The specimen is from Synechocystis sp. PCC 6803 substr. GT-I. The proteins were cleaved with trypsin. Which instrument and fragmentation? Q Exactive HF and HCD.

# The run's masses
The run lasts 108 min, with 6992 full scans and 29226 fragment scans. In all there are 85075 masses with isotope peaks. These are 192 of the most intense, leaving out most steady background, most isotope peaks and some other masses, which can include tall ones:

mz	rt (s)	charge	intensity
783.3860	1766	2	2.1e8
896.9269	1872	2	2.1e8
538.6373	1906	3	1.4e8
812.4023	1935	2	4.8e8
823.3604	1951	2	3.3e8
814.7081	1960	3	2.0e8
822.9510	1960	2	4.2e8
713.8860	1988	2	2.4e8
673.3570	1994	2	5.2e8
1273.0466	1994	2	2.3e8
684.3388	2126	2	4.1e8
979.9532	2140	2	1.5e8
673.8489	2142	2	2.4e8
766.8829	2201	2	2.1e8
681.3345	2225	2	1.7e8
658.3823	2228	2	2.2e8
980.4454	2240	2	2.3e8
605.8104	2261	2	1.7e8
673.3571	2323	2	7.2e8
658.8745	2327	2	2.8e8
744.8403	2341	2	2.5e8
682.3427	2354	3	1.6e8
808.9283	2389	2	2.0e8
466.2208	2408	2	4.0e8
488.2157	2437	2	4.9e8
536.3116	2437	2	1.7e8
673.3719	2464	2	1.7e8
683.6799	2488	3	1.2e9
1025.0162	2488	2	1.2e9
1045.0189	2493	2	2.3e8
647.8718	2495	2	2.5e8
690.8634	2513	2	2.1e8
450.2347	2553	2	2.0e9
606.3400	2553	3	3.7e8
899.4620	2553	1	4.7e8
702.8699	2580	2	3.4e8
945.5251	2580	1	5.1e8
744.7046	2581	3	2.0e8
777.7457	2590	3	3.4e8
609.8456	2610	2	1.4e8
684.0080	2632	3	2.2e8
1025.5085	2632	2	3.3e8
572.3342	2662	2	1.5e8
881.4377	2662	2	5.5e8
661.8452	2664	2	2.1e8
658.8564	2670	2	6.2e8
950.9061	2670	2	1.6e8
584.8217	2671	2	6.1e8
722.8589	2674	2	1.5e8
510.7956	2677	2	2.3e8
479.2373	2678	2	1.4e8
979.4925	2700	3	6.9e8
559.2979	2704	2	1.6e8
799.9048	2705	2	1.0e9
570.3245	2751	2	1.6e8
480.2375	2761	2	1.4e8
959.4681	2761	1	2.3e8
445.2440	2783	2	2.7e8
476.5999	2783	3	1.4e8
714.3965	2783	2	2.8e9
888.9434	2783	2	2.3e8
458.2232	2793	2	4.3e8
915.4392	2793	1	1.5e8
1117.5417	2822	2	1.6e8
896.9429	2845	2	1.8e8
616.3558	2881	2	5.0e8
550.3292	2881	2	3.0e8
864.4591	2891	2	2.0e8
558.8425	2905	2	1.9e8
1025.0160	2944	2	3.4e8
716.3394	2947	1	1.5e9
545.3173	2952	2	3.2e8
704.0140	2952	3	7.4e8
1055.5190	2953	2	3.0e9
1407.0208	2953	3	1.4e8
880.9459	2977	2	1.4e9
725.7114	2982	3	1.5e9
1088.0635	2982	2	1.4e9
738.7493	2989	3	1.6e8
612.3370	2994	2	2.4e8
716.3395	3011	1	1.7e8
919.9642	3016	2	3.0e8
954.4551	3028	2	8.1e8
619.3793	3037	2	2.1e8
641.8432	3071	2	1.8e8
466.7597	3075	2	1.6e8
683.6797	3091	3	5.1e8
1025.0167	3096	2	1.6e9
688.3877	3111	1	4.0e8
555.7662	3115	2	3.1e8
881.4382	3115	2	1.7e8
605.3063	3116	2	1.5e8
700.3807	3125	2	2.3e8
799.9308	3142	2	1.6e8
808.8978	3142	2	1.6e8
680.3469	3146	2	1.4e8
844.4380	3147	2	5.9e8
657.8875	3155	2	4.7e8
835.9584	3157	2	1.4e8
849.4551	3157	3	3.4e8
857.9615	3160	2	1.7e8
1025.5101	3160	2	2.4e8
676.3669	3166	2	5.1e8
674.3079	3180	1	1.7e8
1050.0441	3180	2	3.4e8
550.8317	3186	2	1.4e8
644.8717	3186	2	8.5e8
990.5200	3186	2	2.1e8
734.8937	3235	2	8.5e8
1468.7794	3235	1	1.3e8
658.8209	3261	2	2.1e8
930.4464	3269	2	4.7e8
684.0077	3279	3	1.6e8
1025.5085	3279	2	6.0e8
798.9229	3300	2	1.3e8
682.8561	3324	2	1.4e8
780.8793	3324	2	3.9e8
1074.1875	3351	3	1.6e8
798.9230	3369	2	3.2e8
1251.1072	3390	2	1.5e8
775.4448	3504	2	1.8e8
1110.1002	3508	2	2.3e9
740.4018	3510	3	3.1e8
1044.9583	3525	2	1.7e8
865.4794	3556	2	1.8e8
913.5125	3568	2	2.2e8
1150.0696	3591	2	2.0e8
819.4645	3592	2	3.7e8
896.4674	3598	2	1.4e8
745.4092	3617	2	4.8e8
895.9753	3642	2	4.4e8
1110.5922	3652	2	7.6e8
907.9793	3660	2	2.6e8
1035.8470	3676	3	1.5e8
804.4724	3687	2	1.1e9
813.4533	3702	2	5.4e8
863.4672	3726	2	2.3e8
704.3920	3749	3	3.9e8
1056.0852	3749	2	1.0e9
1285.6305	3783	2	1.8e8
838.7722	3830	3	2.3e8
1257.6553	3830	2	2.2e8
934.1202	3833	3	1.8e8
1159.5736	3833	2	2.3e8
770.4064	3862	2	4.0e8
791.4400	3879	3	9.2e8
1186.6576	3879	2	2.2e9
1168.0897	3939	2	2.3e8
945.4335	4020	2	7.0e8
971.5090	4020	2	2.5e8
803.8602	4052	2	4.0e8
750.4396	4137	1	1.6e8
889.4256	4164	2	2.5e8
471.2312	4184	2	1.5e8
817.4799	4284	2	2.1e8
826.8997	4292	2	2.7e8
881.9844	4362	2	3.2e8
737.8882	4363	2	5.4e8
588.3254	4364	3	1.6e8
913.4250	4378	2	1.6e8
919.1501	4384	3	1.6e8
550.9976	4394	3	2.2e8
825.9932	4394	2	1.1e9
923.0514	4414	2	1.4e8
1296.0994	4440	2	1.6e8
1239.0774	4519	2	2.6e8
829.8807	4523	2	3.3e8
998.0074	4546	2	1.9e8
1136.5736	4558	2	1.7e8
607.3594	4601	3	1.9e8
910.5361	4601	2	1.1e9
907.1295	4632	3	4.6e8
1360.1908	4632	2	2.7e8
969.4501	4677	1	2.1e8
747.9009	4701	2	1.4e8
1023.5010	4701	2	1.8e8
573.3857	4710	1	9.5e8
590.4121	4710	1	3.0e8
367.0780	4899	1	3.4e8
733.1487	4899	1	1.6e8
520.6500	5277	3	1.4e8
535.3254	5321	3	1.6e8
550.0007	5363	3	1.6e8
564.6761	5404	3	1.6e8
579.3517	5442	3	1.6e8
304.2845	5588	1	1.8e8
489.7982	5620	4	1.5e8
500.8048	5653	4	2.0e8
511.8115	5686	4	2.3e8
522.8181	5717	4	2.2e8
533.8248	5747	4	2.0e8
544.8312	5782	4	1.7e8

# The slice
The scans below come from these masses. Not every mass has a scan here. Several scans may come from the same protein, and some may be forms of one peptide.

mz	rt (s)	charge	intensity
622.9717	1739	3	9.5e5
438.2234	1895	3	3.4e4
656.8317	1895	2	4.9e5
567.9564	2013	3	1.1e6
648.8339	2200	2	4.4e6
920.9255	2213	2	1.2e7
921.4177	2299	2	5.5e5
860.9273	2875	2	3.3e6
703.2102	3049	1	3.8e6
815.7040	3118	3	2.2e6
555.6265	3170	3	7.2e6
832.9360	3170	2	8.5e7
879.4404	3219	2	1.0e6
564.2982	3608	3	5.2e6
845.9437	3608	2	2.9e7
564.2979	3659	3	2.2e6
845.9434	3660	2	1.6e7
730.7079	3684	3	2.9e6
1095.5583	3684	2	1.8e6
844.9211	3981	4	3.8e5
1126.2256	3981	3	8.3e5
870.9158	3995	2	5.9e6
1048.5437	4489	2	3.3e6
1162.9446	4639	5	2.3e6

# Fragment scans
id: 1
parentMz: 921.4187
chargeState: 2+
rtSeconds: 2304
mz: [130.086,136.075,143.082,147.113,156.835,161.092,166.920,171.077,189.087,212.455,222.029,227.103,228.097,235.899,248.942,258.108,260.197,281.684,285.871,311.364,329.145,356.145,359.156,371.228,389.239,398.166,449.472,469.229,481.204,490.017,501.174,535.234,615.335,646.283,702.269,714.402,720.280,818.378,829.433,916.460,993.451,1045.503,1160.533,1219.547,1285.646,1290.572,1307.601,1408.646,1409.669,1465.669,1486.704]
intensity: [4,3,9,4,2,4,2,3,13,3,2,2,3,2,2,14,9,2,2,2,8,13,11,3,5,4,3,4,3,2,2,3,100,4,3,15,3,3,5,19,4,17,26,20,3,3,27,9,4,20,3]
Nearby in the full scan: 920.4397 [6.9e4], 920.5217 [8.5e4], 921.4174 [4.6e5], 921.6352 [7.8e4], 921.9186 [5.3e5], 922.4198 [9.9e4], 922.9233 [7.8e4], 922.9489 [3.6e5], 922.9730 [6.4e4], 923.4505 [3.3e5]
Proposed sequence: STSTGTFN(deam)ESDVPEEIK, near certain, 99%
Protein: Sensory transduction histidine kinase (slr0073, Q55788)
Peak identities: 147.113 is y1; 260.197 is y2; 389.239 is y3; 615.335 is y5; 714.402 is y6; 829.433 is y7; 916.460 is y8; 1045.503 is y9; 1160.533 is y10; 1307.601 is y11; 1408.646 is y12; 1465.669 is y13; 189.087 is b2; 535.234 is b6; 130.086 is y1-NH3; 371.228 is y3-H2O; 1290.572 is y11-NH3; 818.378 is y15-H2O(2+); 171.077 is b2-H2O; 258.108 is b3-H2O; 359.156 is b4-H2O; 161.092 is a2; 227.103 is int PE; 356.145 is int PEE; 469.229 is int PEEI

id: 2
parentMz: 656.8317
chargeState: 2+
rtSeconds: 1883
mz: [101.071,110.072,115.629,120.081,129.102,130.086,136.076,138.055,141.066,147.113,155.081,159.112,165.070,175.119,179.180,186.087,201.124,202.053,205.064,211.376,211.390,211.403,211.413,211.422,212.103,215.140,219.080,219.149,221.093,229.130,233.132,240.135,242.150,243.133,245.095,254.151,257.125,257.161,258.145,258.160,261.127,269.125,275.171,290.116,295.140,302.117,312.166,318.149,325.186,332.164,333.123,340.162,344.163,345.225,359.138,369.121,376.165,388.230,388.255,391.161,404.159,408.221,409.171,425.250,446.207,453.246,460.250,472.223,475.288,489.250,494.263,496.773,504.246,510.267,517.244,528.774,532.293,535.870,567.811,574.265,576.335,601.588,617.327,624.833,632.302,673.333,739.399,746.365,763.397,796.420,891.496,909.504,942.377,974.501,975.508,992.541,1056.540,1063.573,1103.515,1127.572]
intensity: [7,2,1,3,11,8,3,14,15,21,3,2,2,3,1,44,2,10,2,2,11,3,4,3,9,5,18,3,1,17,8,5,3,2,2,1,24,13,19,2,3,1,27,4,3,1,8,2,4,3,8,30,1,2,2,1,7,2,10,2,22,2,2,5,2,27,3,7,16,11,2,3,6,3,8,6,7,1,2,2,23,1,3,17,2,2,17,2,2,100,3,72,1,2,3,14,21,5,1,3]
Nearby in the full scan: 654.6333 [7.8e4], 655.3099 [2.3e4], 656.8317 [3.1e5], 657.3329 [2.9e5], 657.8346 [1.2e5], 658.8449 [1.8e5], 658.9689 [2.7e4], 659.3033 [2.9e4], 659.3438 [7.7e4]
Proposed sequence: GGAAM(ox)LGYTSIQK, near certain, 99%
Protein: Sensory transduction histidine kinase (slr0073, Q55788)
Peak identities: 147.113 is y1; 275.171 is y2; 388.255 is y3; 475.288 is y4; 576.335 is y5; 739.399 is y6; 796.420 is y7; 909.504 is y8; 1056.540 is y9; 528.774 is y9(2+); 1127.572 is y10; 186.087 is b3; 257.125 is b4; 404.159 is b5; 517.244 is b6; 574.265 is b7; 129.102 is y1-H2O; 130.086 is y1-NH3; 257.161 is y2-H2O; 258.145 is y2-NH3; 891.496 is y8-H2O; 992.541 is y9-CH4SO; 496.773 is y9-CH4SO(2+); 1063.573 is y10-CH4SO; 340.162 is b5-CH4SO; 453.246 is b6-CH4SO; 510.267 is b7-CH4SO; 673.333 is b8-CH4SO; 229.130 is a4; 376.165 is a5; 489.250 is a6; 624.833 is parent-CH4SO(2+); 201.124 is int SI; 219.080 is int AM(ox); 221.093 is int GY; 233.132 is int M(ox)L-CO; 242.150 is int IQ; 261.127 is int M(ox)L; 290.116 is int AAM(ox); 318.149 is int M(ox)LG; 332.164 is int AM(ox)L; 409.171 is int GYTS; 101.071 is immonium Q; 136.076 is immonium Y

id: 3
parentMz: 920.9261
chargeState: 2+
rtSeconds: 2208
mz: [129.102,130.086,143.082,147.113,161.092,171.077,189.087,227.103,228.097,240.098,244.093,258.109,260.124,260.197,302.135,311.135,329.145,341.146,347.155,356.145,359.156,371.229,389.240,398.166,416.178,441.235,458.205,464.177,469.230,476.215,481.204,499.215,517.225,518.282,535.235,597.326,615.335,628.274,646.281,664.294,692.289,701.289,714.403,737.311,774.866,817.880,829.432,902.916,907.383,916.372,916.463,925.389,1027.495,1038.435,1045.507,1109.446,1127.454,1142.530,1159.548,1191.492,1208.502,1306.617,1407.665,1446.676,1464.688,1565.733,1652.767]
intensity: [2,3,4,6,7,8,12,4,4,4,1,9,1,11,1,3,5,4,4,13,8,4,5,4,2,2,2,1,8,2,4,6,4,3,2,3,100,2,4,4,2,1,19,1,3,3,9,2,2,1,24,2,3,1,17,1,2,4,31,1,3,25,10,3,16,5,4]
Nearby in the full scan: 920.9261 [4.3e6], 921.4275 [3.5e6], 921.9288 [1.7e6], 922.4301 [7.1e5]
Compared with scan 1, the neutral mass is about 0.99 Da lighter. Recurring here: scan 1's y1, y2, y3, y5, y6, y7, y8 and y9. Shifted by that mass: that scan's y10 to 1159.548, y11 to 1306.617, y12 to 1407.665, y13 to 1464.688.
Proposed sequence: STSTGTFNESDVPEEIK, near certain, 99%
Protein: Sensory transduction histidine kinase (slr0073, Q55788)
Peak identities: 147.113 is y1; 260.197 is y2; 389.240 is y3; 518.282 is y4; 615.335 is y5; 714.403 is y6; 829.432 is y7; 916.463 is y8; 1045.507 is y9; 1159.548 is y10; 1306.617 is y11; 1407.665 is y12; 1464.688 is y13; 1565.733 is y14; 1652.767 is y15; 189.087 is b2; 535.235 is b6; 925.389 is b9; 1127.454 is b11; 129.102 is y1-H2O; 130.086 is y1-NH3; 371.229 is y3-H2O; 597.326 is y5-H2O; 1027.495 is y9-H2O; 1142.530 is y10-NH3; 1446.676 is y13-H2O; 817.880 is y15-H2O(2+); 171.077 is b2-H2O; 258.109 is b3-H2O; 359.156 is b4-H2O; 416.178 is b5-H2O; 517.225 is b6-H2O; 664.294 is b7-H2O; 907.383 is b9-H2O; 1109.446 is b11-H2O; 1208.502 is b12-H2O; 161.092 is a2; 227.103 is int PE; 244.093 is int NE; 260.124 is int TGT; 302.135 is int SDV; 347.155 is int TSTG; 356.145 is int PEE; 469.230 is int PEEI

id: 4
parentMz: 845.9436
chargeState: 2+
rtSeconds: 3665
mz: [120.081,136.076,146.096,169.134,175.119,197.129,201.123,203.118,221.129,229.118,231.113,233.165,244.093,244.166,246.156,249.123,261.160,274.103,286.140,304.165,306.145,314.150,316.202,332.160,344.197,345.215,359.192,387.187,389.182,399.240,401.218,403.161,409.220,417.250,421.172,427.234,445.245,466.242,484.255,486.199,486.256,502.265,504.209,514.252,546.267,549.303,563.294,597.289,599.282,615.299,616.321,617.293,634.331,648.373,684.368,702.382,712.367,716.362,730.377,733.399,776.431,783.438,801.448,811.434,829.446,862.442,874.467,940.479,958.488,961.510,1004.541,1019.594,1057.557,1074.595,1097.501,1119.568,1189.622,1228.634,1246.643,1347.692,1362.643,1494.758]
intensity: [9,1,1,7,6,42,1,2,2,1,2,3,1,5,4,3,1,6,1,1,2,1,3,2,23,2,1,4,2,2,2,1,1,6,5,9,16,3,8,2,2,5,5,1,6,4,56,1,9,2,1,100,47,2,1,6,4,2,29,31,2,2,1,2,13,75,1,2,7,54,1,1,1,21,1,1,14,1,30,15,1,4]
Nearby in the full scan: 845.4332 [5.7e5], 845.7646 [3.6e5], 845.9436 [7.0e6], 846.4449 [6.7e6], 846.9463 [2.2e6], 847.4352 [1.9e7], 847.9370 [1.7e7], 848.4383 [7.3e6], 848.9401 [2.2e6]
Proposed sequence: (+26)-LGFTGDLVEVAPGYAR, very likely, 90%
Protein: Large ribosomal subunit protein bL9 (rplI, P42352)
Peak identities: 175.119 is y1; 246.156 is y2; 409.220 is y3; 466.242 is y4; 563.294 is y5; 634.331 is y6; 733.399 is y7; 862.442 is y8; 961.510 is y9; 1074.595 is y10; 1189.622 is y11; 1246.643 is y12; 1347.692 is y13; 1494.758 is y14; 197.129 is b2; 344.197 is b3; 445.245 is b4; 502.265 is b5; 617.293 is b6; 730.377 is b7; 829.446 is b8; 958.488 is b9; 1057.557 is b10; 546.267 is y5-NH3; 1228.634 is y12-H2O; 427.234 is b4-H2O; 484.255 is b5-H2O; 599.282 is b6-H2O; 712.367 is b7-H2O; 811.434 is b8-H2O; 940.479 is b9-H2O; 169.134 is a2; 316.202 is a3; 417.250 is a4; 702.382 is a7; 801.448 is a8; 201.123 is int DL-CO; 221.129 is int FT-CO; 229.118 is int DL; 231.113 is int FT-H2O; 249.123 is int FT; 274.103 is int TGD; 286.140 is int GDL; 306.145 is int GFT; 387.187 is int TGDL; 389.182 is int APGY; 421.172 is int FTGD; 120.081 is immonium F; 136.076 is immonium Y

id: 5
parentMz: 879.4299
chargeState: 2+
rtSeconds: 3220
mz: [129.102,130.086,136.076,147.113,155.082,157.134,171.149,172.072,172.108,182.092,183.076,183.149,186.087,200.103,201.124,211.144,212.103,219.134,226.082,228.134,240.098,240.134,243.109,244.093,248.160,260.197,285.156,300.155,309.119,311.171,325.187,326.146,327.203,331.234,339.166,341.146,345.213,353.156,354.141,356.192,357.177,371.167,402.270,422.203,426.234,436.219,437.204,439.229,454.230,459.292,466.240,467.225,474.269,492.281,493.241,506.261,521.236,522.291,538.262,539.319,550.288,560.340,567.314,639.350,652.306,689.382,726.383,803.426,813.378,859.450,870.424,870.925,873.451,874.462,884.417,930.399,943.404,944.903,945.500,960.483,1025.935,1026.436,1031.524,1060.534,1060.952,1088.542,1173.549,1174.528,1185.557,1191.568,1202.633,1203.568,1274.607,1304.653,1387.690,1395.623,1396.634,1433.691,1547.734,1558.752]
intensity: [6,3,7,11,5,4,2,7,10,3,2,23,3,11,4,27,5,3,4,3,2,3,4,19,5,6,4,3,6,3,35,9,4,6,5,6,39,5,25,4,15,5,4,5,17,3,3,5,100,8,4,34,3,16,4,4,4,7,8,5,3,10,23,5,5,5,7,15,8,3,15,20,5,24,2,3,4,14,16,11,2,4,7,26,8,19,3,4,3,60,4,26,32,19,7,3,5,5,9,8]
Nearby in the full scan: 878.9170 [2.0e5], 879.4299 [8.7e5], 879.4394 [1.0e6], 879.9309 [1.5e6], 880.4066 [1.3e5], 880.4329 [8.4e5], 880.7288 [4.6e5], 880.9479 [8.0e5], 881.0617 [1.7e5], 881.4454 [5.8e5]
Proposed sequence: QAGNLADGASFSFFPTK, near certain, 99%
Protein: 3-amino-5-hydroxybenzoic acid synthase (slr1140, P73264)
Peak identities: 147.113 is y1; 248.160 is y2; 345.213 is y3; 492.281 is y4; 639.350 is y5; 726.383 is y6; 873.451 is y7; 960.483 is y8; 1031.524 is y9; 1088.542 is y10; 1203.568 is y11; 1274.607 is y12; 1387.690 is y13; 1558.752 is y15; 200.103 is b2; 371.167 is b4; 129.102 is y1-H2O; 130.086 is y1-NH3; 327.203 is y3-H2O; 474.269 is y4-H2O; 1185.557 is y11-H2O; 182.092 is b2-H2O; 183.076 is b2-NH3; 240.098 is b3-NH3; 353.156 is b4-H2O; 354.141 is b4-NH3; 466.240 is b5-H2O; 467.225 is b5-NH3; 538.262 is b6-NH3; 652.306 is b7-H2O; 1395.623 is b14-H2O; 172.108 is a2; 870.424 is parent-H2O(2+); 243.109 is int AGN; 244.093 is int ADG; 285.156 is int GNL; 300.155 is int LAD; 356.192 is int AGNL; 357.177 is int LADG; 493.241 is int FFPT; 870.925 is parent-H2O(2+)+i; 1396.634 is b14-H2O+i

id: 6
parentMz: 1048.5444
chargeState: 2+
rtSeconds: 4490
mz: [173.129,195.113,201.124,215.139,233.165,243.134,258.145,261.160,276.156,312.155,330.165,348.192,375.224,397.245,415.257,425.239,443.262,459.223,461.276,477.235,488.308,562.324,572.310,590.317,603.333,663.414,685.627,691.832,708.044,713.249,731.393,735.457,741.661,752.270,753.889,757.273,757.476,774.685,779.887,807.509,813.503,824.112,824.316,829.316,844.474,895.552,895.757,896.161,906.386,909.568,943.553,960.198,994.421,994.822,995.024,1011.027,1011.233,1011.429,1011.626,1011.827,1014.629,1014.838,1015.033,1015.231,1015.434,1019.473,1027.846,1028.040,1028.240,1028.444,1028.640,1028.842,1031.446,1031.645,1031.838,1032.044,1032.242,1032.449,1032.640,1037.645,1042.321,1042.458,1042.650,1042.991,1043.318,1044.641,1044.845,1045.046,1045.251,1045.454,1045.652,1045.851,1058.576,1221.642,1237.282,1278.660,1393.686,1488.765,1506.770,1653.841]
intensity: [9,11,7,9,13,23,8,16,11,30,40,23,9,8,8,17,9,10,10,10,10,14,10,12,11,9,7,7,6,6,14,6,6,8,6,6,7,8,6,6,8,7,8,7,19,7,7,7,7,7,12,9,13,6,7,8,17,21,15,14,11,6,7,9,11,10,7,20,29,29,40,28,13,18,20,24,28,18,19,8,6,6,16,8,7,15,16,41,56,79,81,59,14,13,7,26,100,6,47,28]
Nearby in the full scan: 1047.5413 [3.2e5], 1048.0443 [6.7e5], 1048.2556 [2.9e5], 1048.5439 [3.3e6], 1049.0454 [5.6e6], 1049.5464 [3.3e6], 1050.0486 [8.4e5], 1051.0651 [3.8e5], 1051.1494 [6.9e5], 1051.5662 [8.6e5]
Proposed sequence: LESLFLN(deam)GYDVLQDLVEK, near certain, 99%
Protein: Sensory transduction histidine kinase (slr0073, Q55788)
Peak identities: 276.156 is y2; 375.224 is y3; 488.308 is y4; 603.333 is y5; 731.393 is y6; 844.474 is y7; 943.553 is y8; 1058.576 is y9; 1221.642 is y10; 1278.660 is y11; 1393.686 is y12; 1506.770 is y13; 753.889 is y13(2+); 1653.841 is y14; 243.134 is b2; 330.165 is b3; 590.317 is b5; 258.145 is y2-H2O; 1488.765 is y13-H2O; 312.155 is b3-H2O; 425.239 is b4-H2O; 572.310 is b5-H2O; 215.139 is a2; 562.324 is a5; 348.192 is int SLF; 461.276 is int SLFL; 477.235 is int ESLF

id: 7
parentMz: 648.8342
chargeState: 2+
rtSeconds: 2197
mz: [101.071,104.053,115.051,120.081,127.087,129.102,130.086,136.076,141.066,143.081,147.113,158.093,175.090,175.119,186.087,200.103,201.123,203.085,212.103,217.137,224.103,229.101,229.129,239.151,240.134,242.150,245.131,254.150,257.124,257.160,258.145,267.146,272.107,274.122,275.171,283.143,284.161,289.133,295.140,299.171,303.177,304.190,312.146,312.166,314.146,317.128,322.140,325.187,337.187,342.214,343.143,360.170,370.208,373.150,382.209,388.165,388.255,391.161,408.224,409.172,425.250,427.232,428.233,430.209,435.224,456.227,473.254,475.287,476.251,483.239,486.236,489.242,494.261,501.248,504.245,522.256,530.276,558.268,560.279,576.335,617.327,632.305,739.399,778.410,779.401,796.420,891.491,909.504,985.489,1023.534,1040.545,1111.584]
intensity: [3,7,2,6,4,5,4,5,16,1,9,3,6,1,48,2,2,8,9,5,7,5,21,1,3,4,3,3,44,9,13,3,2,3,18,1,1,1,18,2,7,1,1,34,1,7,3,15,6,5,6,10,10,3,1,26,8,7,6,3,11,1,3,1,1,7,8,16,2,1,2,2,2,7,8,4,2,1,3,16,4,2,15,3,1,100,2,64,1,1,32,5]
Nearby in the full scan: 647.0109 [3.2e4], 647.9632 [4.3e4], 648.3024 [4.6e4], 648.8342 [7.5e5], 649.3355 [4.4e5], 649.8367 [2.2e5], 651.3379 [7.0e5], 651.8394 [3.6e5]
Compared with scan 2, the neutral mass is about 15.99 Da lighter. Shared peaks include scan 2's y1, y2, y3, y4, y5, y6, y7 and y8. Moved by the same mass: that scan's b5 to 388.165, b6 to 501.248, b7 to 558.268, y9 to 1040.545, y10 to 1111.584.
Proposed sequence: GGAAMLGYTSIQK, near certain, 99%
Protein: Sensory transduction histidine kinase (slr0073, Q55788)
Peak identities: 147.113 is y1; 275.171 is y2; 388.255 is y3; 475.287 is y4; 576.335 is y5; 739.399 is y6; 796.420 is y7; 909.504 is y8; 1040.545 is y9; 1111.584 is y10; 115.051 is b2; 186.087 is b3; 257.124 is b4; 388.165 is b5; 501.248 is b6; 558.268 is b7; 129.102 is y1-H2O; 130.086 is y1-NH3; 257.160 is y2-H2O; 258.145 is y2-NH3; 778.410 is y7-H2O; 779.401 is y7-NH3; 891.491 is y8-H2O; 483.239 is b6-H2O; 158.093 is a3; 229.129 is a4; 360.170 is a5; 473.254 is a6; 530.276 is a7; 143.081 is int AA; 175.090 is int AM-CO; 200.103 is int GAA; 201.123 is int SI; 203.085 is int AM; 217.137 is int ML-CO; 242.150 is int IQ; 245.131 is int ML; 274.122 is int AAM; 322.140 is int GYT; 409.172 is int GYTS; 435.224 is int LGYT; 101.071 is immonium Q; 104.053 is immonium M; 136.076 is immonium Y

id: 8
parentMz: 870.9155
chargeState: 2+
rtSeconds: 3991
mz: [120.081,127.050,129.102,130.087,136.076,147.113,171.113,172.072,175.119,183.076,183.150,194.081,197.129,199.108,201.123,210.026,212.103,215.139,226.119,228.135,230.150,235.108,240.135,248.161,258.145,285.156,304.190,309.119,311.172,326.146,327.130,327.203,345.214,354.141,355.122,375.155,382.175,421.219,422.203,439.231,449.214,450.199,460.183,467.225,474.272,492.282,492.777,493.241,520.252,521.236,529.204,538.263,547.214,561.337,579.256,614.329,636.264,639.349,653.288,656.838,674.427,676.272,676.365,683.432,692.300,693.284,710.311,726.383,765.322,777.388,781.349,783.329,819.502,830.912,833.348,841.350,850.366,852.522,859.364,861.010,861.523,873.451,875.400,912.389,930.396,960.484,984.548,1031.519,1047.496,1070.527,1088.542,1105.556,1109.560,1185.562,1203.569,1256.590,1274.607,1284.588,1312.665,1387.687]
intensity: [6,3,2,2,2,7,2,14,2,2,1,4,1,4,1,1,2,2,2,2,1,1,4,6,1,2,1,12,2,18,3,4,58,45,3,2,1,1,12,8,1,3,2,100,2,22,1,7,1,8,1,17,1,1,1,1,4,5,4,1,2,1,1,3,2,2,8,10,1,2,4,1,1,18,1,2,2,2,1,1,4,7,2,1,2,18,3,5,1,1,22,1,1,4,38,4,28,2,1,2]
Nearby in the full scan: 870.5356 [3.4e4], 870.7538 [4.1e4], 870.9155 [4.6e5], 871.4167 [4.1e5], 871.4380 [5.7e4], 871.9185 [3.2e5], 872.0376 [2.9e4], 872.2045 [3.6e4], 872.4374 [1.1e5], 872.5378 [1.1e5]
Compared with scan 5, this peptide measures about 17.03 Da lighter. The peaks in common include scan 5's y6, y7, y8, y9, y10, y11, y12 and y13. Shifted by that mass: that scan's b2 to 183.076, b4 to 354.141.
Proposed sequence: (pyro)-QAGNLADGASFSFFPTK, near certain, 99%
Protein: 3-amino-5-hydroxybenzoic acid synthase (slr1140, P73264)
Peak identities: 147.113 is y1; 248.161 is y2; 345.214 is y3; 492.282 is y4; 639.349 is y5; 726.383 is y6; 873.451 is y7; 960.484 is y8; 1031.519 is y9; 1088.542 is y10; 1203.569 is y11; 1274.607 is y12; 1387.687 is y13; 183.076 is b2; 354.141 is b4; 467.225 is b5; 538.263 is b6; 653.288 is b7; 710.311 is b8; 781.349 is b9; 129.102 is y1-H2O; 130.087 is y1-NH3; 230.150 is y2-H2O; 327.203 is y3-H2O; 474.272 is y4-H2O; 1070.527 is y10-H2O; 1185.562 is y11-H2O; 1256.590 is y12-H2O; 449.214 is b5-H2O; 450.199 is b5-NH3; 520.252 is b6-H2O; 521.236 is b6-NH3; 636.264 is b7-NH3; 692.300 is b8-H2O; 693.284 is b8-NH3; 850.366 is b10-H2O; 212.103 is a3; 326.146 is a4; 439.231 is a5; 171.113 is int PT-CO; 172.072 is int GN; 199.108 is int PT; 228.135 is int NL; 235.108 is int SF; 285.156 is int GNL; 382.175 is int FSF; 120.081 is immonium F

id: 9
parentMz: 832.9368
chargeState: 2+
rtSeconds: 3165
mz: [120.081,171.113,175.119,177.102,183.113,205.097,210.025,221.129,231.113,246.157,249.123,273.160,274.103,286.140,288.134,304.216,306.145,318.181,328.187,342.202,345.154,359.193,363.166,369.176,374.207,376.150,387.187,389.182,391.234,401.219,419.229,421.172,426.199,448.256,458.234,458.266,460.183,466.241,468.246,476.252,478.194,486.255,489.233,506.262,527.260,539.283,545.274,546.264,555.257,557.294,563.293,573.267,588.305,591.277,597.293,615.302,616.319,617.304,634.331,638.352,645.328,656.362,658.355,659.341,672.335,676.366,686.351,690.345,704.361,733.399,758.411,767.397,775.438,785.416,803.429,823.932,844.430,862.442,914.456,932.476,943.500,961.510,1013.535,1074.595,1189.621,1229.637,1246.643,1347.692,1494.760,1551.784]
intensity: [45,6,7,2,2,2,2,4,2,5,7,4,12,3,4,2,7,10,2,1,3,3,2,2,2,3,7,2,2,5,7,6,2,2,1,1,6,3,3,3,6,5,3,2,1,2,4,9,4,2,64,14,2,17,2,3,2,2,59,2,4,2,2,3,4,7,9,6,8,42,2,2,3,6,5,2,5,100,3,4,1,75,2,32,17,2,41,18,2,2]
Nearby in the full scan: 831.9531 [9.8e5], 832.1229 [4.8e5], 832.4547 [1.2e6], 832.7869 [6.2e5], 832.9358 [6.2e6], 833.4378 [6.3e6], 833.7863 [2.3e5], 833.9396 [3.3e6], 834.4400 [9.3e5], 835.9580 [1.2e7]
Compared with scan 4, the neutral mass is about 26.01 Da lighter. The peaks in common include scan 4's y7, y8, y9, y10, y11, y12, y13 and y14. Moved by the same mass: scan 4's b2 to 171.113, b3 to 318.181, b4 to 419.229, b5 to 476.252, b6 to 591.277.
Proposed sequence: LGFTGDLVEVAPGYAR, near certain, 99%
Protein: Large ribosomal subunit protein bL9 (rplI, P42352)
Peak identities: 175.119 is y1; 246.157 is y2; 466.241 is y4; 563.293 is y5; 634.331 is y6; 733.399 is y7; 862.442 is y8; 961.510 is y9; 1074.595 is y10; 1189.621 is y11; 1246.643 is y12; 1347.692 is y13; 1494.760 is y14; 1551.784 is y15; 171.113 is b2; 318.181 is b3; 419.229 is b4; 476.252 is b5; 591.277 is b6; 704.361 is b7; 803.429 is b8; 932.476 is b9; 546.264 is y5-NH3; 617.304 is y6-NH3; 844.430 is y8-H2O; 943.500 is y9-H2O; 401.219 is b4-H2O; 573.267 is b6-H2O; 686.351 is b7-H2O; 785.416 is b8-H2O; 914.456 is b9-H2O; 1013.535 is b10-H2O; 391.234 is a4; 448.256 is a5; 676.366 is a7; 775.438 is a8; 823.932 is parent-H2O(2+); 177.102 is int GF-CO; 205.097 is int GF; 221.129 is int FT-CO; 231.113 is int FT-H2O; 249.123 is int FT; 274.103 is int TGD; 286.140 is int GDL; 288.134 is int GFT-H2O; 306.145 is int GFT; 328.187 is int DLV; 342.202 is int LVE; 363.166 is int GFTG; 387.187 is int TGDL; 389.182 is int APGY; 421.172 is int FTGD; 120.081 is immonium F

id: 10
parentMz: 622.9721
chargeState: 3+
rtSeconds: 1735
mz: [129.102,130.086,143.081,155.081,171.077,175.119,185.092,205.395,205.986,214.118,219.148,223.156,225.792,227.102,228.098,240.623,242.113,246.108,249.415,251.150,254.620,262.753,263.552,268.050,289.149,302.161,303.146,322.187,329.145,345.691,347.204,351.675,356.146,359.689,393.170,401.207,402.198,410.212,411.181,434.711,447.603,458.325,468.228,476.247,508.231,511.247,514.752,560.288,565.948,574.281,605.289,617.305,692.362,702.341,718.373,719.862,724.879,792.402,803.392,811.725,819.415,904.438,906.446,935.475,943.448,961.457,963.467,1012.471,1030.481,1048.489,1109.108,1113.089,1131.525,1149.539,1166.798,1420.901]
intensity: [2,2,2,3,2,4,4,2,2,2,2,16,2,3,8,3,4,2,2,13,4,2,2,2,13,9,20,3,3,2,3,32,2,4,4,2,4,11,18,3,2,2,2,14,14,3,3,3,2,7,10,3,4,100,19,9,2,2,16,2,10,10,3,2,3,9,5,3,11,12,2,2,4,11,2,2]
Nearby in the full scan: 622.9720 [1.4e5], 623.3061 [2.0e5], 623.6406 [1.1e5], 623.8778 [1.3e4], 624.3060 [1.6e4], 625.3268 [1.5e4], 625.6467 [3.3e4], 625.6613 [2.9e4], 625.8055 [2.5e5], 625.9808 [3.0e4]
Proposed sequence: HIC(cam)PPLTSGTTPEEATR, near certain, 99%
Protein: 3-amino-5-hydroxybenzoic acid synthase (slr1140, P73264)
Peak identities: 175.119 is y1; 347.204 is y3; 476.247 is y4; 702.341 is y6; 351.675 is y6(2+); 803.392 is y7; 402.198 is y7(2+); 904.438 is y8; 961.457 is y9; 1048.489 is y10; 1149.539 is y11; 251.150 is b2; 411.181 is b3; 508.231 is b4; 254.620 is b4(2+); 605.289 is b5; 303.146 is b5(2+); 718.373 is b6; 359.689 is b6(2+); 819.415 is b7; 410.212 is b7(2+); 906.446 is b8; 963.467 is b9; 943.448 is y9-H2O; 1030.481 is y10-H2O; 1131.525 is y11-H2O; 719.862 is y14-H2O(2+); 393.170 is b3-H2O; 401.207 is b7-H2O(2+); 574.281 is b11-H2O(2+); 223.156 is a2; 935.475 is a9; 227.102 is int PE; 228.098 is int TSG-H2O; 246.108 is int TSG; 356.146 is int PEE; 468.228 is int IC(cam)PP

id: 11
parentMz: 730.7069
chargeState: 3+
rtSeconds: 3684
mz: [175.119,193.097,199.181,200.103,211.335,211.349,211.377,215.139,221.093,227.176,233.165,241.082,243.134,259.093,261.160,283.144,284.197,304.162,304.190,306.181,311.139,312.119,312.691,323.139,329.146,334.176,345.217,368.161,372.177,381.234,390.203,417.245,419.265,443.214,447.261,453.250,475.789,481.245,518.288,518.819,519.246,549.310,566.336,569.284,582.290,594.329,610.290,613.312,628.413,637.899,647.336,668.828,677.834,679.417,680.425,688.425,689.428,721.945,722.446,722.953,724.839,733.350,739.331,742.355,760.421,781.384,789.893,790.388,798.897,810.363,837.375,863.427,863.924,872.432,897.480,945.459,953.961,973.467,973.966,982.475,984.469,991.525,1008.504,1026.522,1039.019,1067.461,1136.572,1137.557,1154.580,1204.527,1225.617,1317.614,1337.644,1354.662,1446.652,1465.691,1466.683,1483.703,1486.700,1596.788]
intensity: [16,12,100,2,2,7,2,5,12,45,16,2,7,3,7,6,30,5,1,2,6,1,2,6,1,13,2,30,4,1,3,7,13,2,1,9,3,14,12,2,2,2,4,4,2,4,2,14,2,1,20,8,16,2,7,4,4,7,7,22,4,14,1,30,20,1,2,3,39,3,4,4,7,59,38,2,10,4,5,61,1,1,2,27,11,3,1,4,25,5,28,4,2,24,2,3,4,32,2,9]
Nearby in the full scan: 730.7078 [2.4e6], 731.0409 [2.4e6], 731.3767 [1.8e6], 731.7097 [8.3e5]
Proposed sequence: ILGYFIEEAQEHLETLER, near certain, 99%
Protein: Sensory transduction histidine kinase (slr0073, Q55788)
Peak identities: 175.119 is y1; 304.162 is y2; 417.245 is y3; 647.336 is y5; 760.421 is y6; 897.480 is y7; 1026.522 is y8; 1154.580 is y9; 1225.617 is y10; 613.312 is y10(2+); 1354.662 is y11; 677.834 is y11(2+); 1483.703 is y12; 742.355 is y12(2+); 1596.788 is y13; 798.897 is y13(2+); 872.432 is y14(2+); 953.961 is y15(2+); 982.475 is y16(2+); 1039.019 is y17(2+); 227.176 is b2; 284.197 is b3; 447.261 is b4; 594.329 is b5; 1008.504 is b17(2+); 1136.572 is y9-H2O; 1137.557 is y9-NH3; 569.284 is y9-NH3(2+); 1337.644 is y11-NH3; 668.828 is y11-H2O(2+); 1465.691 is y12-H2O; 1466.683 is y12-NH3; 733.350 is y12-H2O(2+); 789.893 is y13-H2O(2+); 790.388 is y13-NH3(2+); 863.427 is y14-H2O(2+); 863.924 is y14-NH3(2+); 945.459 is y15-NH3(2+); 973.467 is y16-H2O(2+); 973.966 is y16-NH3(2+); 199.181 is a2; 419.265 is a4; 566.336 is a5; 193.097 is int GY-CO; 200.103 is int AQ; 215.139 is int TL; 221.093 is int GY; 233.165 is int FI-CO; 241.082 is int EE-H2O; 243.134 is int IE; 259.093 is int EE; 261.160 is int FI; 283.144 is int YF-CO; 311.139 is int YF; 329.146 is int EAQ; 334.176 is int LGY; 368.161 is int GYF; 372.177 is int IEE; 390.203 is int FIE; 443.214 is int IEEA; 481.245 is int LGYF; 519.246 is int FIEE

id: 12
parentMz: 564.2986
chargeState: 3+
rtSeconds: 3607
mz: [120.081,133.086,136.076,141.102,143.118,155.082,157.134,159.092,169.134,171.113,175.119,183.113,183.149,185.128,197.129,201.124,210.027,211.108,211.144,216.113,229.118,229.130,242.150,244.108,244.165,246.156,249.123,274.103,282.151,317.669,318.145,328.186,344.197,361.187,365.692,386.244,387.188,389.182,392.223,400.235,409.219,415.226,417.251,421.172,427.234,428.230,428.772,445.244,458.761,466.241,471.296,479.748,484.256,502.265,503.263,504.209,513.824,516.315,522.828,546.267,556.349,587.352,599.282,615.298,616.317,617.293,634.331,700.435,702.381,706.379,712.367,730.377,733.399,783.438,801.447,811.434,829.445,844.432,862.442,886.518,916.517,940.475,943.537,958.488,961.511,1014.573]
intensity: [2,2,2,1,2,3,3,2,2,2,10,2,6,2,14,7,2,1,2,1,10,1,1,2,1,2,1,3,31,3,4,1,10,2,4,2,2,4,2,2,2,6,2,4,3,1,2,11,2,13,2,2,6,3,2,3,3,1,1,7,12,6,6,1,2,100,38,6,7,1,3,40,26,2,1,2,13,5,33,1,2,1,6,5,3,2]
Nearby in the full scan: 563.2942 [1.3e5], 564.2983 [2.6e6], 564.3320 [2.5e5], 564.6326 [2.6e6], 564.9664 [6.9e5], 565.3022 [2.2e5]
The same neutral mass as scan 4, in a different charge state. Recurring here: that scan's y1, y2, y3, y4, y6, y7, y8 and y9.
Proposed sequence: (+26)-LGFTGDLVEVAPGYAR, very likely, 85%
Protein: Large ribosomal subunit protein bL9 (rplI, P42352)
Peak identities: 175.119 is y1; 246.156 is y2; 409.219 is y3; 466.241 is y4; 282.151 is y5(2+); 634.331 is y6; 317.669 is y6(2+); 733.399 is y7; 862.442 is y8; 961.511 is y9; 197.129 is b2; 344.197 is b3; 445.244 is b4; 502.265 is b5; 617.293 is b6; 730.377 is b7; 829.445 is b8; 958.488 is b9; 229.130 is y2-NH3; 546.267 is y5-NH3; 844.432 is y8-H2O; 427.234 is b4-H2O; 484.256 is b5-H2O; 599.282 is b6-H2O; 712.367 is b7-H2O; 811.434 is b8-H2O; 940.475 is b9-H2O; 169.134 is a2; 417.251 is a4; 702.381 is a7; 801.447 is a8; 143.118 is int VA-CO; 155.082 is int PG; 171.113 is int VA; 201.124 is int DL-CO; 229.118 is int DL; 249.123 is int FT; 274.103 is int TGD; 318.145 is int PGY; 328.186 is int DLV; 387.188 is int TGDL; 389.182 is int APGY; 421.172 is int FTGD; 120.081 is immonium F; 136.076 is immonium Y

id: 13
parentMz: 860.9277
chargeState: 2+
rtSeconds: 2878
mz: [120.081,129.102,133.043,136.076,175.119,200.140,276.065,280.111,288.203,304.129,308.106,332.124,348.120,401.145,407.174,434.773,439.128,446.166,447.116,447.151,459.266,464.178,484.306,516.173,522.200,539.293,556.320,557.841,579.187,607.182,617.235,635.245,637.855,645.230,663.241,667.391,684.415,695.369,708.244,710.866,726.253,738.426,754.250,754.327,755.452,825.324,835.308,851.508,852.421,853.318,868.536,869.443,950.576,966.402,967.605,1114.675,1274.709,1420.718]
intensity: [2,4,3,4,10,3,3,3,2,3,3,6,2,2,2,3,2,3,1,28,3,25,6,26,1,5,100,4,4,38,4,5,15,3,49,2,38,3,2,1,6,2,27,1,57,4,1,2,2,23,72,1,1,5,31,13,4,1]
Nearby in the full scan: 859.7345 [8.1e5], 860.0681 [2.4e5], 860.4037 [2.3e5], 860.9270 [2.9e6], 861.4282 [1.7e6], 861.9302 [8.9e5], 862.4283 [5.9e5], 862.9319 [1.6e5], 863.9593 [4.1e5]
Proposed sequence: (pyro)-QGYDC(cam)FVLAKPGNIR, near certain, 99%
Protein: Sensory transduction histidine kinase (slr0073, Q55788)
Peak identities: 175.119 is y1; 288.203 is y2; 459.266 is y4; 556.320 is y5; 684.415 is y6; 755.452 is y7; 868.536 is y8; 434.773 is y8(2+); 967.605 is y9; 484.306 is y9(2+); 1114.675 is y10; 557.841 is y10(2+); 1274.709 is y11; 637.855 is y11(2+); 695.369 is y12(2+); 332.124 is b3; 447.151 is b4; 607.182 is b5; 754.250 is b6; 853.318 is b7; 966.402 is b8; 539.293 is y5-NH3; 667.391 is y6-NH3; 738.426 is y7-NH3; 851.508 is y8-NH3; 950.576 is y9-NH3; 835.308 is b7-H2O; 304.129 is a3; 579.187 is a5; 726.253 is a6; 825.324 is a7; 852.421 is parent-NH3(2+); 200.140 is int AK; 276.065 is int DC(cam); 280.111 is int C(cam)F-CO; 308.106 is int C(cam)F; 407.174 is int C(cam)FV; 439.128 is int YDC(cam); 522.200 is int DC(cam)FV; 120.081 is immonium F; 133.043 is immonium C(cam); 136.076 is immonium Y

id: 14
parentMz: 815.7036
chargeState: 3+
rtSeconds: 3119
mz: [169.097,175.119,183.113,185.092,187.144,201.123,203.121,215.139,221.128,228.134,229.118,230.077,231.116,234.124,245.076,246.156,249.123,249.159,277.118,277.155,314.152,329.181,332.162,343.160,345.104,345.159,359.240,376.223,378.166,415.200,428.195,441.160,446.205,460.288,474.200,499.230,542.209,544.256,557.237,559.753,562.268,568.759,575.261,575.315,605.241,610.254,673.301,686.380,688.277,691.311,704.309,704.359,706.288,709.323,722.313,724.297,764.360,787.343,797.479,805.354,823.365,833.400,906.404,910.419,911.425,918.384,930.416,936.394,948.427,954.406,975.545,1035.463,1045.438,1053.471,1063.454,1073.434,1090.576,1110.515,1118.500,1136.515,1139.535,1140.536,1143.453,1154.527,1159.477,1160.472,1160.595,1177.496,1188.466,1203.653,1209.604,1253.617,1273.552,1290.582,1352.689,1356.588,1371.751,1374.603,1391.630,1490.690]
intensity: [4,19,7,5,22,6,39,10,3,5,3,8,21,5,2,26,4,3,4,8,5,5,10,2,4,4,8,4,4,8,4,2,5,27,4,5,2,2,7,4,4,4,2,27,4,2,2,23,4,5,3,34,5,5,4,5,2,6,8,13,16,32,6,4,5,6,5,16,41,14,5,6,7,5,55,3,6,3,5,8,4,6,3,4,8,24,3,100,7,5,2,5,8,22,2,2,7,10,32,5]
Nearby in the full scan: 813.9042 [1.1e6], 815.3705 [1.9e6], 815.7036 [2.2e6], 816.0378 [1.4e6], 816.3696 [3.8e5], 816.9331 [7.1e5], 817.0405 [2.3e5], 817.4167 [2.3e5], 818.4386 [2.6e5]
Proposed sequence: VMTTFEGGMVTLNDDEEDTIAR with an M+1 precursor, near certain, 99%
Protein: 3-amino-5-hydroxybenzoic acid synthase (slr1140, P73264)
Peak identities: 175.119 is y1; 246.156 is y2; 359.240 is y3; 460.288 is y4; 575.315 is y5; 704.359 is y6; 833.400 is y7; 948.427 is y8; 1063.454 is y9; 1177.496 is y10; 1290.582 is y11; 1391.630 is y12; 1490.690 is y13; 231.116 is b2; 332.162 is b3; 709.323 is b6; 823.365 is b8; 954.406 is b9; 1053.471 is b10; 1154.527 is b11; 930.416 is y8-H2O; 1045.438 is y9-H2O; 1159.477 is y10-H2O; 1160.472 is y10-NH3; 1273.552 is y11-NH3; 1374.603 is y12-NH3; 314.152 is b3-H2O; 415.200 is b4-H2O; 562.268 is b5-H2O; 691.311 is b6-H2O; 805.354 is b8-H2O; 936.394 is b9-H2O; 1035.463 is b10-H2O; 1136.515 is b11-H2O; 203.121 is a2; 183.113 is int VT-H2O; 187.144 is int TL-CO; 201.123 is int VT; 215.139 is int TL; 221.128 is int TF-CO; 228.134 is int LN; 230.077 is int ND; 245.076 is int DE; 249.123 is int TF; 277.118 is int FE; 329.181 is int TLN; 343.160 is int LND; 345.104 is int NDD; 345.159 is int GGMV; 378.166 is int TFE

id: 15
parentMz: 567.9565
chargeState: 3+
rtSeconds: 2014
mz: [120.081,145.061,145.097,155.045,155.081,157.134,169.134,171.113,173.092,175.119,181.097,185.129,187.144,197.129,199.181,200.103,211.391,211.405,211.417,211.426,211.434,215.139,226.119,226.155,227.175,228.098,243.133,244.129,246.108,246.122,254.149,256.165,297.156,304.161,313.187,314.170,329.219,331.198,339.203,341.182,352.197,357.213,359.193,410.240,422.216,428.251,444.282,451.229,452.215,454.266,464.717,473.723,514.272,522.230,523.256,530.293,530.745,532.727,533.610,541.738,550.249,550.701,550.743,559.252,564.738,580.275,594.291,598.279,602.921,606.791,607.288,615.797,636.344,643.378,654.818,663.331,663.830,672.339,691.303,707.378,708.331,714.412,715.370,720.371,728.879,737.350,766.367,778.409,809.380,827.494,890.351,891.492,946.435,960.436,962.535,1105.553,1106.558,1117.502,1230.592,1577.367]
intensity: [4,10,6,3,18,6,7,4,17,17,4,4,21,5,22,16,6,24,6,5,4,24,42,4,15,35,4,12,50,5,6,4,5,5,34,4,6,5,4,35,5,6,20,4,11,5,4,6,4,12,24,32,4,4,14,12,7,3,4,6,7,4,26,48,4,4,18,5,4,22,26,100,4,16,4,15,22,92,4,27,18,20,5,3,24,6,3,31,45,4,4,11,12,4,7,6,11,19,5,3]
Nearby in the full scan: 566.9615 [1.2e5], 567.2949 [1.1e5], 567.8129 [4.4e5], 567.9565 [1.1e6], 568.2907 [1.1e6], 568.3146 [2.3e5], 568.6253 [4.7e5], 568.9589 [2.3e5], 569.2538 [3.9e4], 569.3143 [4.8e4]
Proposed sequence: SGTLILGNHTQEFER, near certain, 99%
Protein: 3-amino-5-hydroxybenzoic acid synthase (slr1140, P73264)
Peak identities: 175.119 is y1; 304.161 is y2; 451.229 is y3; 226.119 is y3(2+); 580.275 is y4; 708.331 is y5; 809.380 is y6; 946.435 is y7; 473.723 is y7(2+); 530.745 is y8(2+); 1117.502 is y9; 559.252 is y9(2+); 1230.592 is y10; 615.797 is y10(2+); 672.339 is y11(2+); 728.879 is y12(2+); 145.061 is b2; 246.108 is b3; 359.193 is b4; 691.303 is y5-NH3; 464.717 is y7-H2O(2+); 522.230 is y8-NH3(2+); 550.249 is y9-H2O(2+); 550.743 is y9-NH3(2+); 606.791 is y10-H2O(2+); 607.288 is y10-NH3(2+); 663.331 is y11-H2O(2+); 663.830 is y11-NH3(2+); 720.371 is y12-NH3(2+); 228.098 is b3-H2O; 341.182 is b4-H2O; 454.266 is b5-H2O; 331.198 is a4; 171.113 is int LG; 187.144 is int TL-CO; 197.129 is int TL-H2O; 199.181 is int LI-CO; 215.139 is int TL; 227.175 is int LI; 422.216 is int LGNH; 120.081 is immonium F
Probably mixed in: ATALALAATGM(ox)K, charge 2, m/z 567.81; its peaks: 173.092 is b2; 244.129 is b3; 357.213 is b4; 428.251 is b5; 452.215 is y4; 523.256 is y5; 594.291 is y6; 707.378 is y7; 778.409 is y8; 891.492 is y9; 962.535 is y10

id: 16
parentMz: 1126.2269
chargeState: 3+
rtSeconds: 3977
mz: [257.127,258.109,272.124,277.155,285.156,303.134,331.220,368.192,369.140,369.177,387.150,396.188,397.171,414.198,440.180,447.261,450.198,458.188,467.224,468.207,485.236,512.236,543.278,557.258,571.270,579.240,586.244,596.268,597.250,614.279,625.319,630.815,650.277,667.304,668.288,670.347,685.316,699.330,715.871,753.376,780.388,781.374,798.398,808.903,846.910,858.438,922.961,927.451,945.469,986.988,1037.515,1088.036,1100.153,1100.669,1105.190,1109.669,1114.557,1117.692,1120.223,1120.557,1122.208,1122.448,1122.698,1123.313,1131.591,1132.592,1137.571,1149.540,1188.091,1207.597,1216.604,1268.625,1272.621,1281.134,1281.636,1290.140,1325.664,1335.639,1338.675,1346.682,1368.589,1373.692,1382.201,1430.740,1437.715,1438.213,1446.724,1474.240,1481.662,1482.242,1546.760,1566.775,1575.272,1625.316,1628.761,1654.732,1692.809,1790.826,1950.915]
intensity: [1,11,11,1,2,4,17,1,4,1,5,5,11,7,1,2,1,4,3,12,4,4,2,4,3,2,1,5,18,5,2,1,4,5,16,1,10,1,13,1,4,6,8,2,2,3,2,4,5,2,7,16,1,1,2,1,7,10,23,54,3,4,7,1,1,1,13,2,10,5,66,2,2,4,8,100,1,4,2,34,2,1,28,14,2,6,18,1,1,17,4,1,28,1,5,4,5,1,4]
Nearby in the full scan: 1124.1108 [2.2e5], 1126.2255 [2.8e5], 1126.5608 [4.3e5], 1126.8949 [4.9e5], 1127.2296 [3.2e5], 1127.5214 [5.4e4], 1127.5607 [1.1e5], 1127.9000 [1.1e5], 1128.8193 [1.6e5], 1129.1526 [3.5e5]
Proposed sequence: QVGEAEAIFGTVTTQEVADAVEAATNQSLDRR, near certain, 99%
Protein: Large ribosomal subunit protein bL9 (rplI, P42352)
Peak identities: 331.220 is y2; 1131.591 is y10; 630.815 is y11(2+); 1430.740 is y13; 715.871 is y13(2+); 808.903 is y15(2+); 858.438 is y16(2+); 922.961 is y17(2+); 986.988 is y18(2+); 1037.515 is y19(2+); 1088.036 is y20(2+); 1137.571 is y21(2+); 1188.091 is y22(2+); 1216.604 is y23(2+); 1290.140 is y24(2+); 1346.682 is y25(2+); 1382.201 is y26(2+); 1446.724 is y27(2+); 1482.242 is y28(2+); 1546.760 is y29(2+); 1575.272 is y30(2+); 285.156 is b3; 414.198 is b4; 485.236 is b5; 614.279 is b6; 685.316 is b7; 798.398 is b8; 945.469 is b9; 1114.557 is y10-NH3; 1207.597 is y23-H2O(2+); 1281.134 is y24-H2O(2+); 1281.636 is y24-NH3(2+); 1373.692 is y26-NH3(2+); 1437.715 is y27-H2O(2+); 1438.213 is y27-NH3(2+); 396.188 is b4-H2O; 397.171 is b4-NH3; 467.224 is b5-H2O; 468.207 is b5-NH3; 596.268 is b6-H2O; 597.250 is b6-NH3; 667.304 is b7-H2O; 668.288 is b7-NH3; 780.388 is b8-H2O; 781.374 is b8-NH3; 927.451 is b9-H2O; 1120.223 is parent-H2O(3+); 1120.557 is parent-NH3(3+); 258.109 is int QE; 272.124 is int AEA; 387.150 is int GEAE; 1132.592 is y10+i

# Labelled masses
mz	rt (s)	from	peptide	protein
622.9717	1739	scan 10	HIC(cam)PPLTSGTTPEEATR	3-amino-5-hydroxybenzoic acid synthase (P73264)
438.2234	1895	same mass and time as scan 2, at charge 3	GGAAM(ox)LGYTSIQK	Sensory transduction histidine kinase (Q55788)
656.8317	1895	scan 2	GGAAM(ox)LGYTSIQK	Sensory transduction histidine kinase (Q55788)
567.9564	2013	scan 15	SGTLILGNHTQEFER	3-amino-5-hydroxybenzoic acid synthase (P73264)
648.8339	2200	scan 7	GGAAMLGYTSIQK	Sensory transduction histidine kinase (Q55788)
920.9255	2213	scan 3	STSTGTFNESDVPEEIK	Sensory transduction histidine kinase (Q55788)
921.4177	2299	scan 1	STSTGTFN(deam)ESDVPEEIK	Sensory transduction histidine kinase (Q55788)
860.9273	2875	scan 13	(pyro)-QGYDC(cam)FVLAKPGNIR	Sensory transduction histidine kinase (Q55788)
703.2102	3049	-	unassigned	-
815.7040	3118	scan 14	VMTTFEGGMVTLNDDEEDTIAR with an M+1 precursor	3-amino-5-hydroxybenzoic acid synthase (P73264)
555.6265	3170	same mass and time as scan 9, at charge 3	LGFTGDLVEVAPGYAR	rplI
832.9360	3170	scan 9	LGFTGDLVEVAPGYAR	rplI
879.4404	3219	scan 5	QAGNLADGASFSFFPTK	3-amino-5-hydroxybenzoic acid synthase (P73264)
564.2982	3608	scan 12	(+26)-LGFTGDLVEVAPGYAR	rplI
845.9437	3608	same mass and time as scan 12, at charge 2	(+26)-LGFTGDLVEVAPGYAR	rplI
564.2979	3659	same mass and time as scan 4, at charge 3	(+26)-LGFTGDLVEVAPGYAR	rplI
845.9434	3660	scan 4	(+26)-LGFTGDLVEVAPGYAR	rplI
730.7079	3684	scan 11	ILGYFIEEAQEHLETLER	Sensory transduction histidine kinase (Q55788)
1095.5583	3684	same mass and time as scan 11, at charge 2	ILGYFIEEAQEHLETLER	Sensory transduction histidine kinase (Q55788)
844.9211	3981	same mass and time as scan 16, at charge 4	QVGEAEAIFGTVTTQEVADAVEAATNQSLDRR	rplI
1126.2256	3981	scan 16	QVGEAEAIFGTVTTQEVADAVEAATNQSLDRR	rplI
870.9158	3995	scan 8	(pyro)-QAGNLADGASFSFFPTK	3-amino-5-hydroxybenzoic acid synthase (P73264)
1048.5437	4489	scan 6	LESLFLN(deam)GYDVLQDLVEK	Sensory transduction histidine kinase (Q55788)
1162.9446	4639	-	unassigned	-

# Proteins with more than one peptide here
- Scans 1, 2, 3, 6, 7, 11 and 13: 5 peptides of Sensory transduction histidine kinase (slr0073, Q55788). These scans cover residues 19-36, 63-75, 98-115, 166-182 and 252-266 of its 315 residues.
- Scans 4, 9, 12 and 16: 2 peptides of Large ribosomal subunit protein bL9 (rplI, P42352). These scans cover residues 16-31 and 87-118 of its 152 residues.
- Scans 5, 8, 10, 14 and 15: 4 peptides of 3-amino-5-hydroxybenzoic acid synthase (slr1140, P73264). These scans cover residues 30-44, 176-214 and 351-367 of its 378 residues.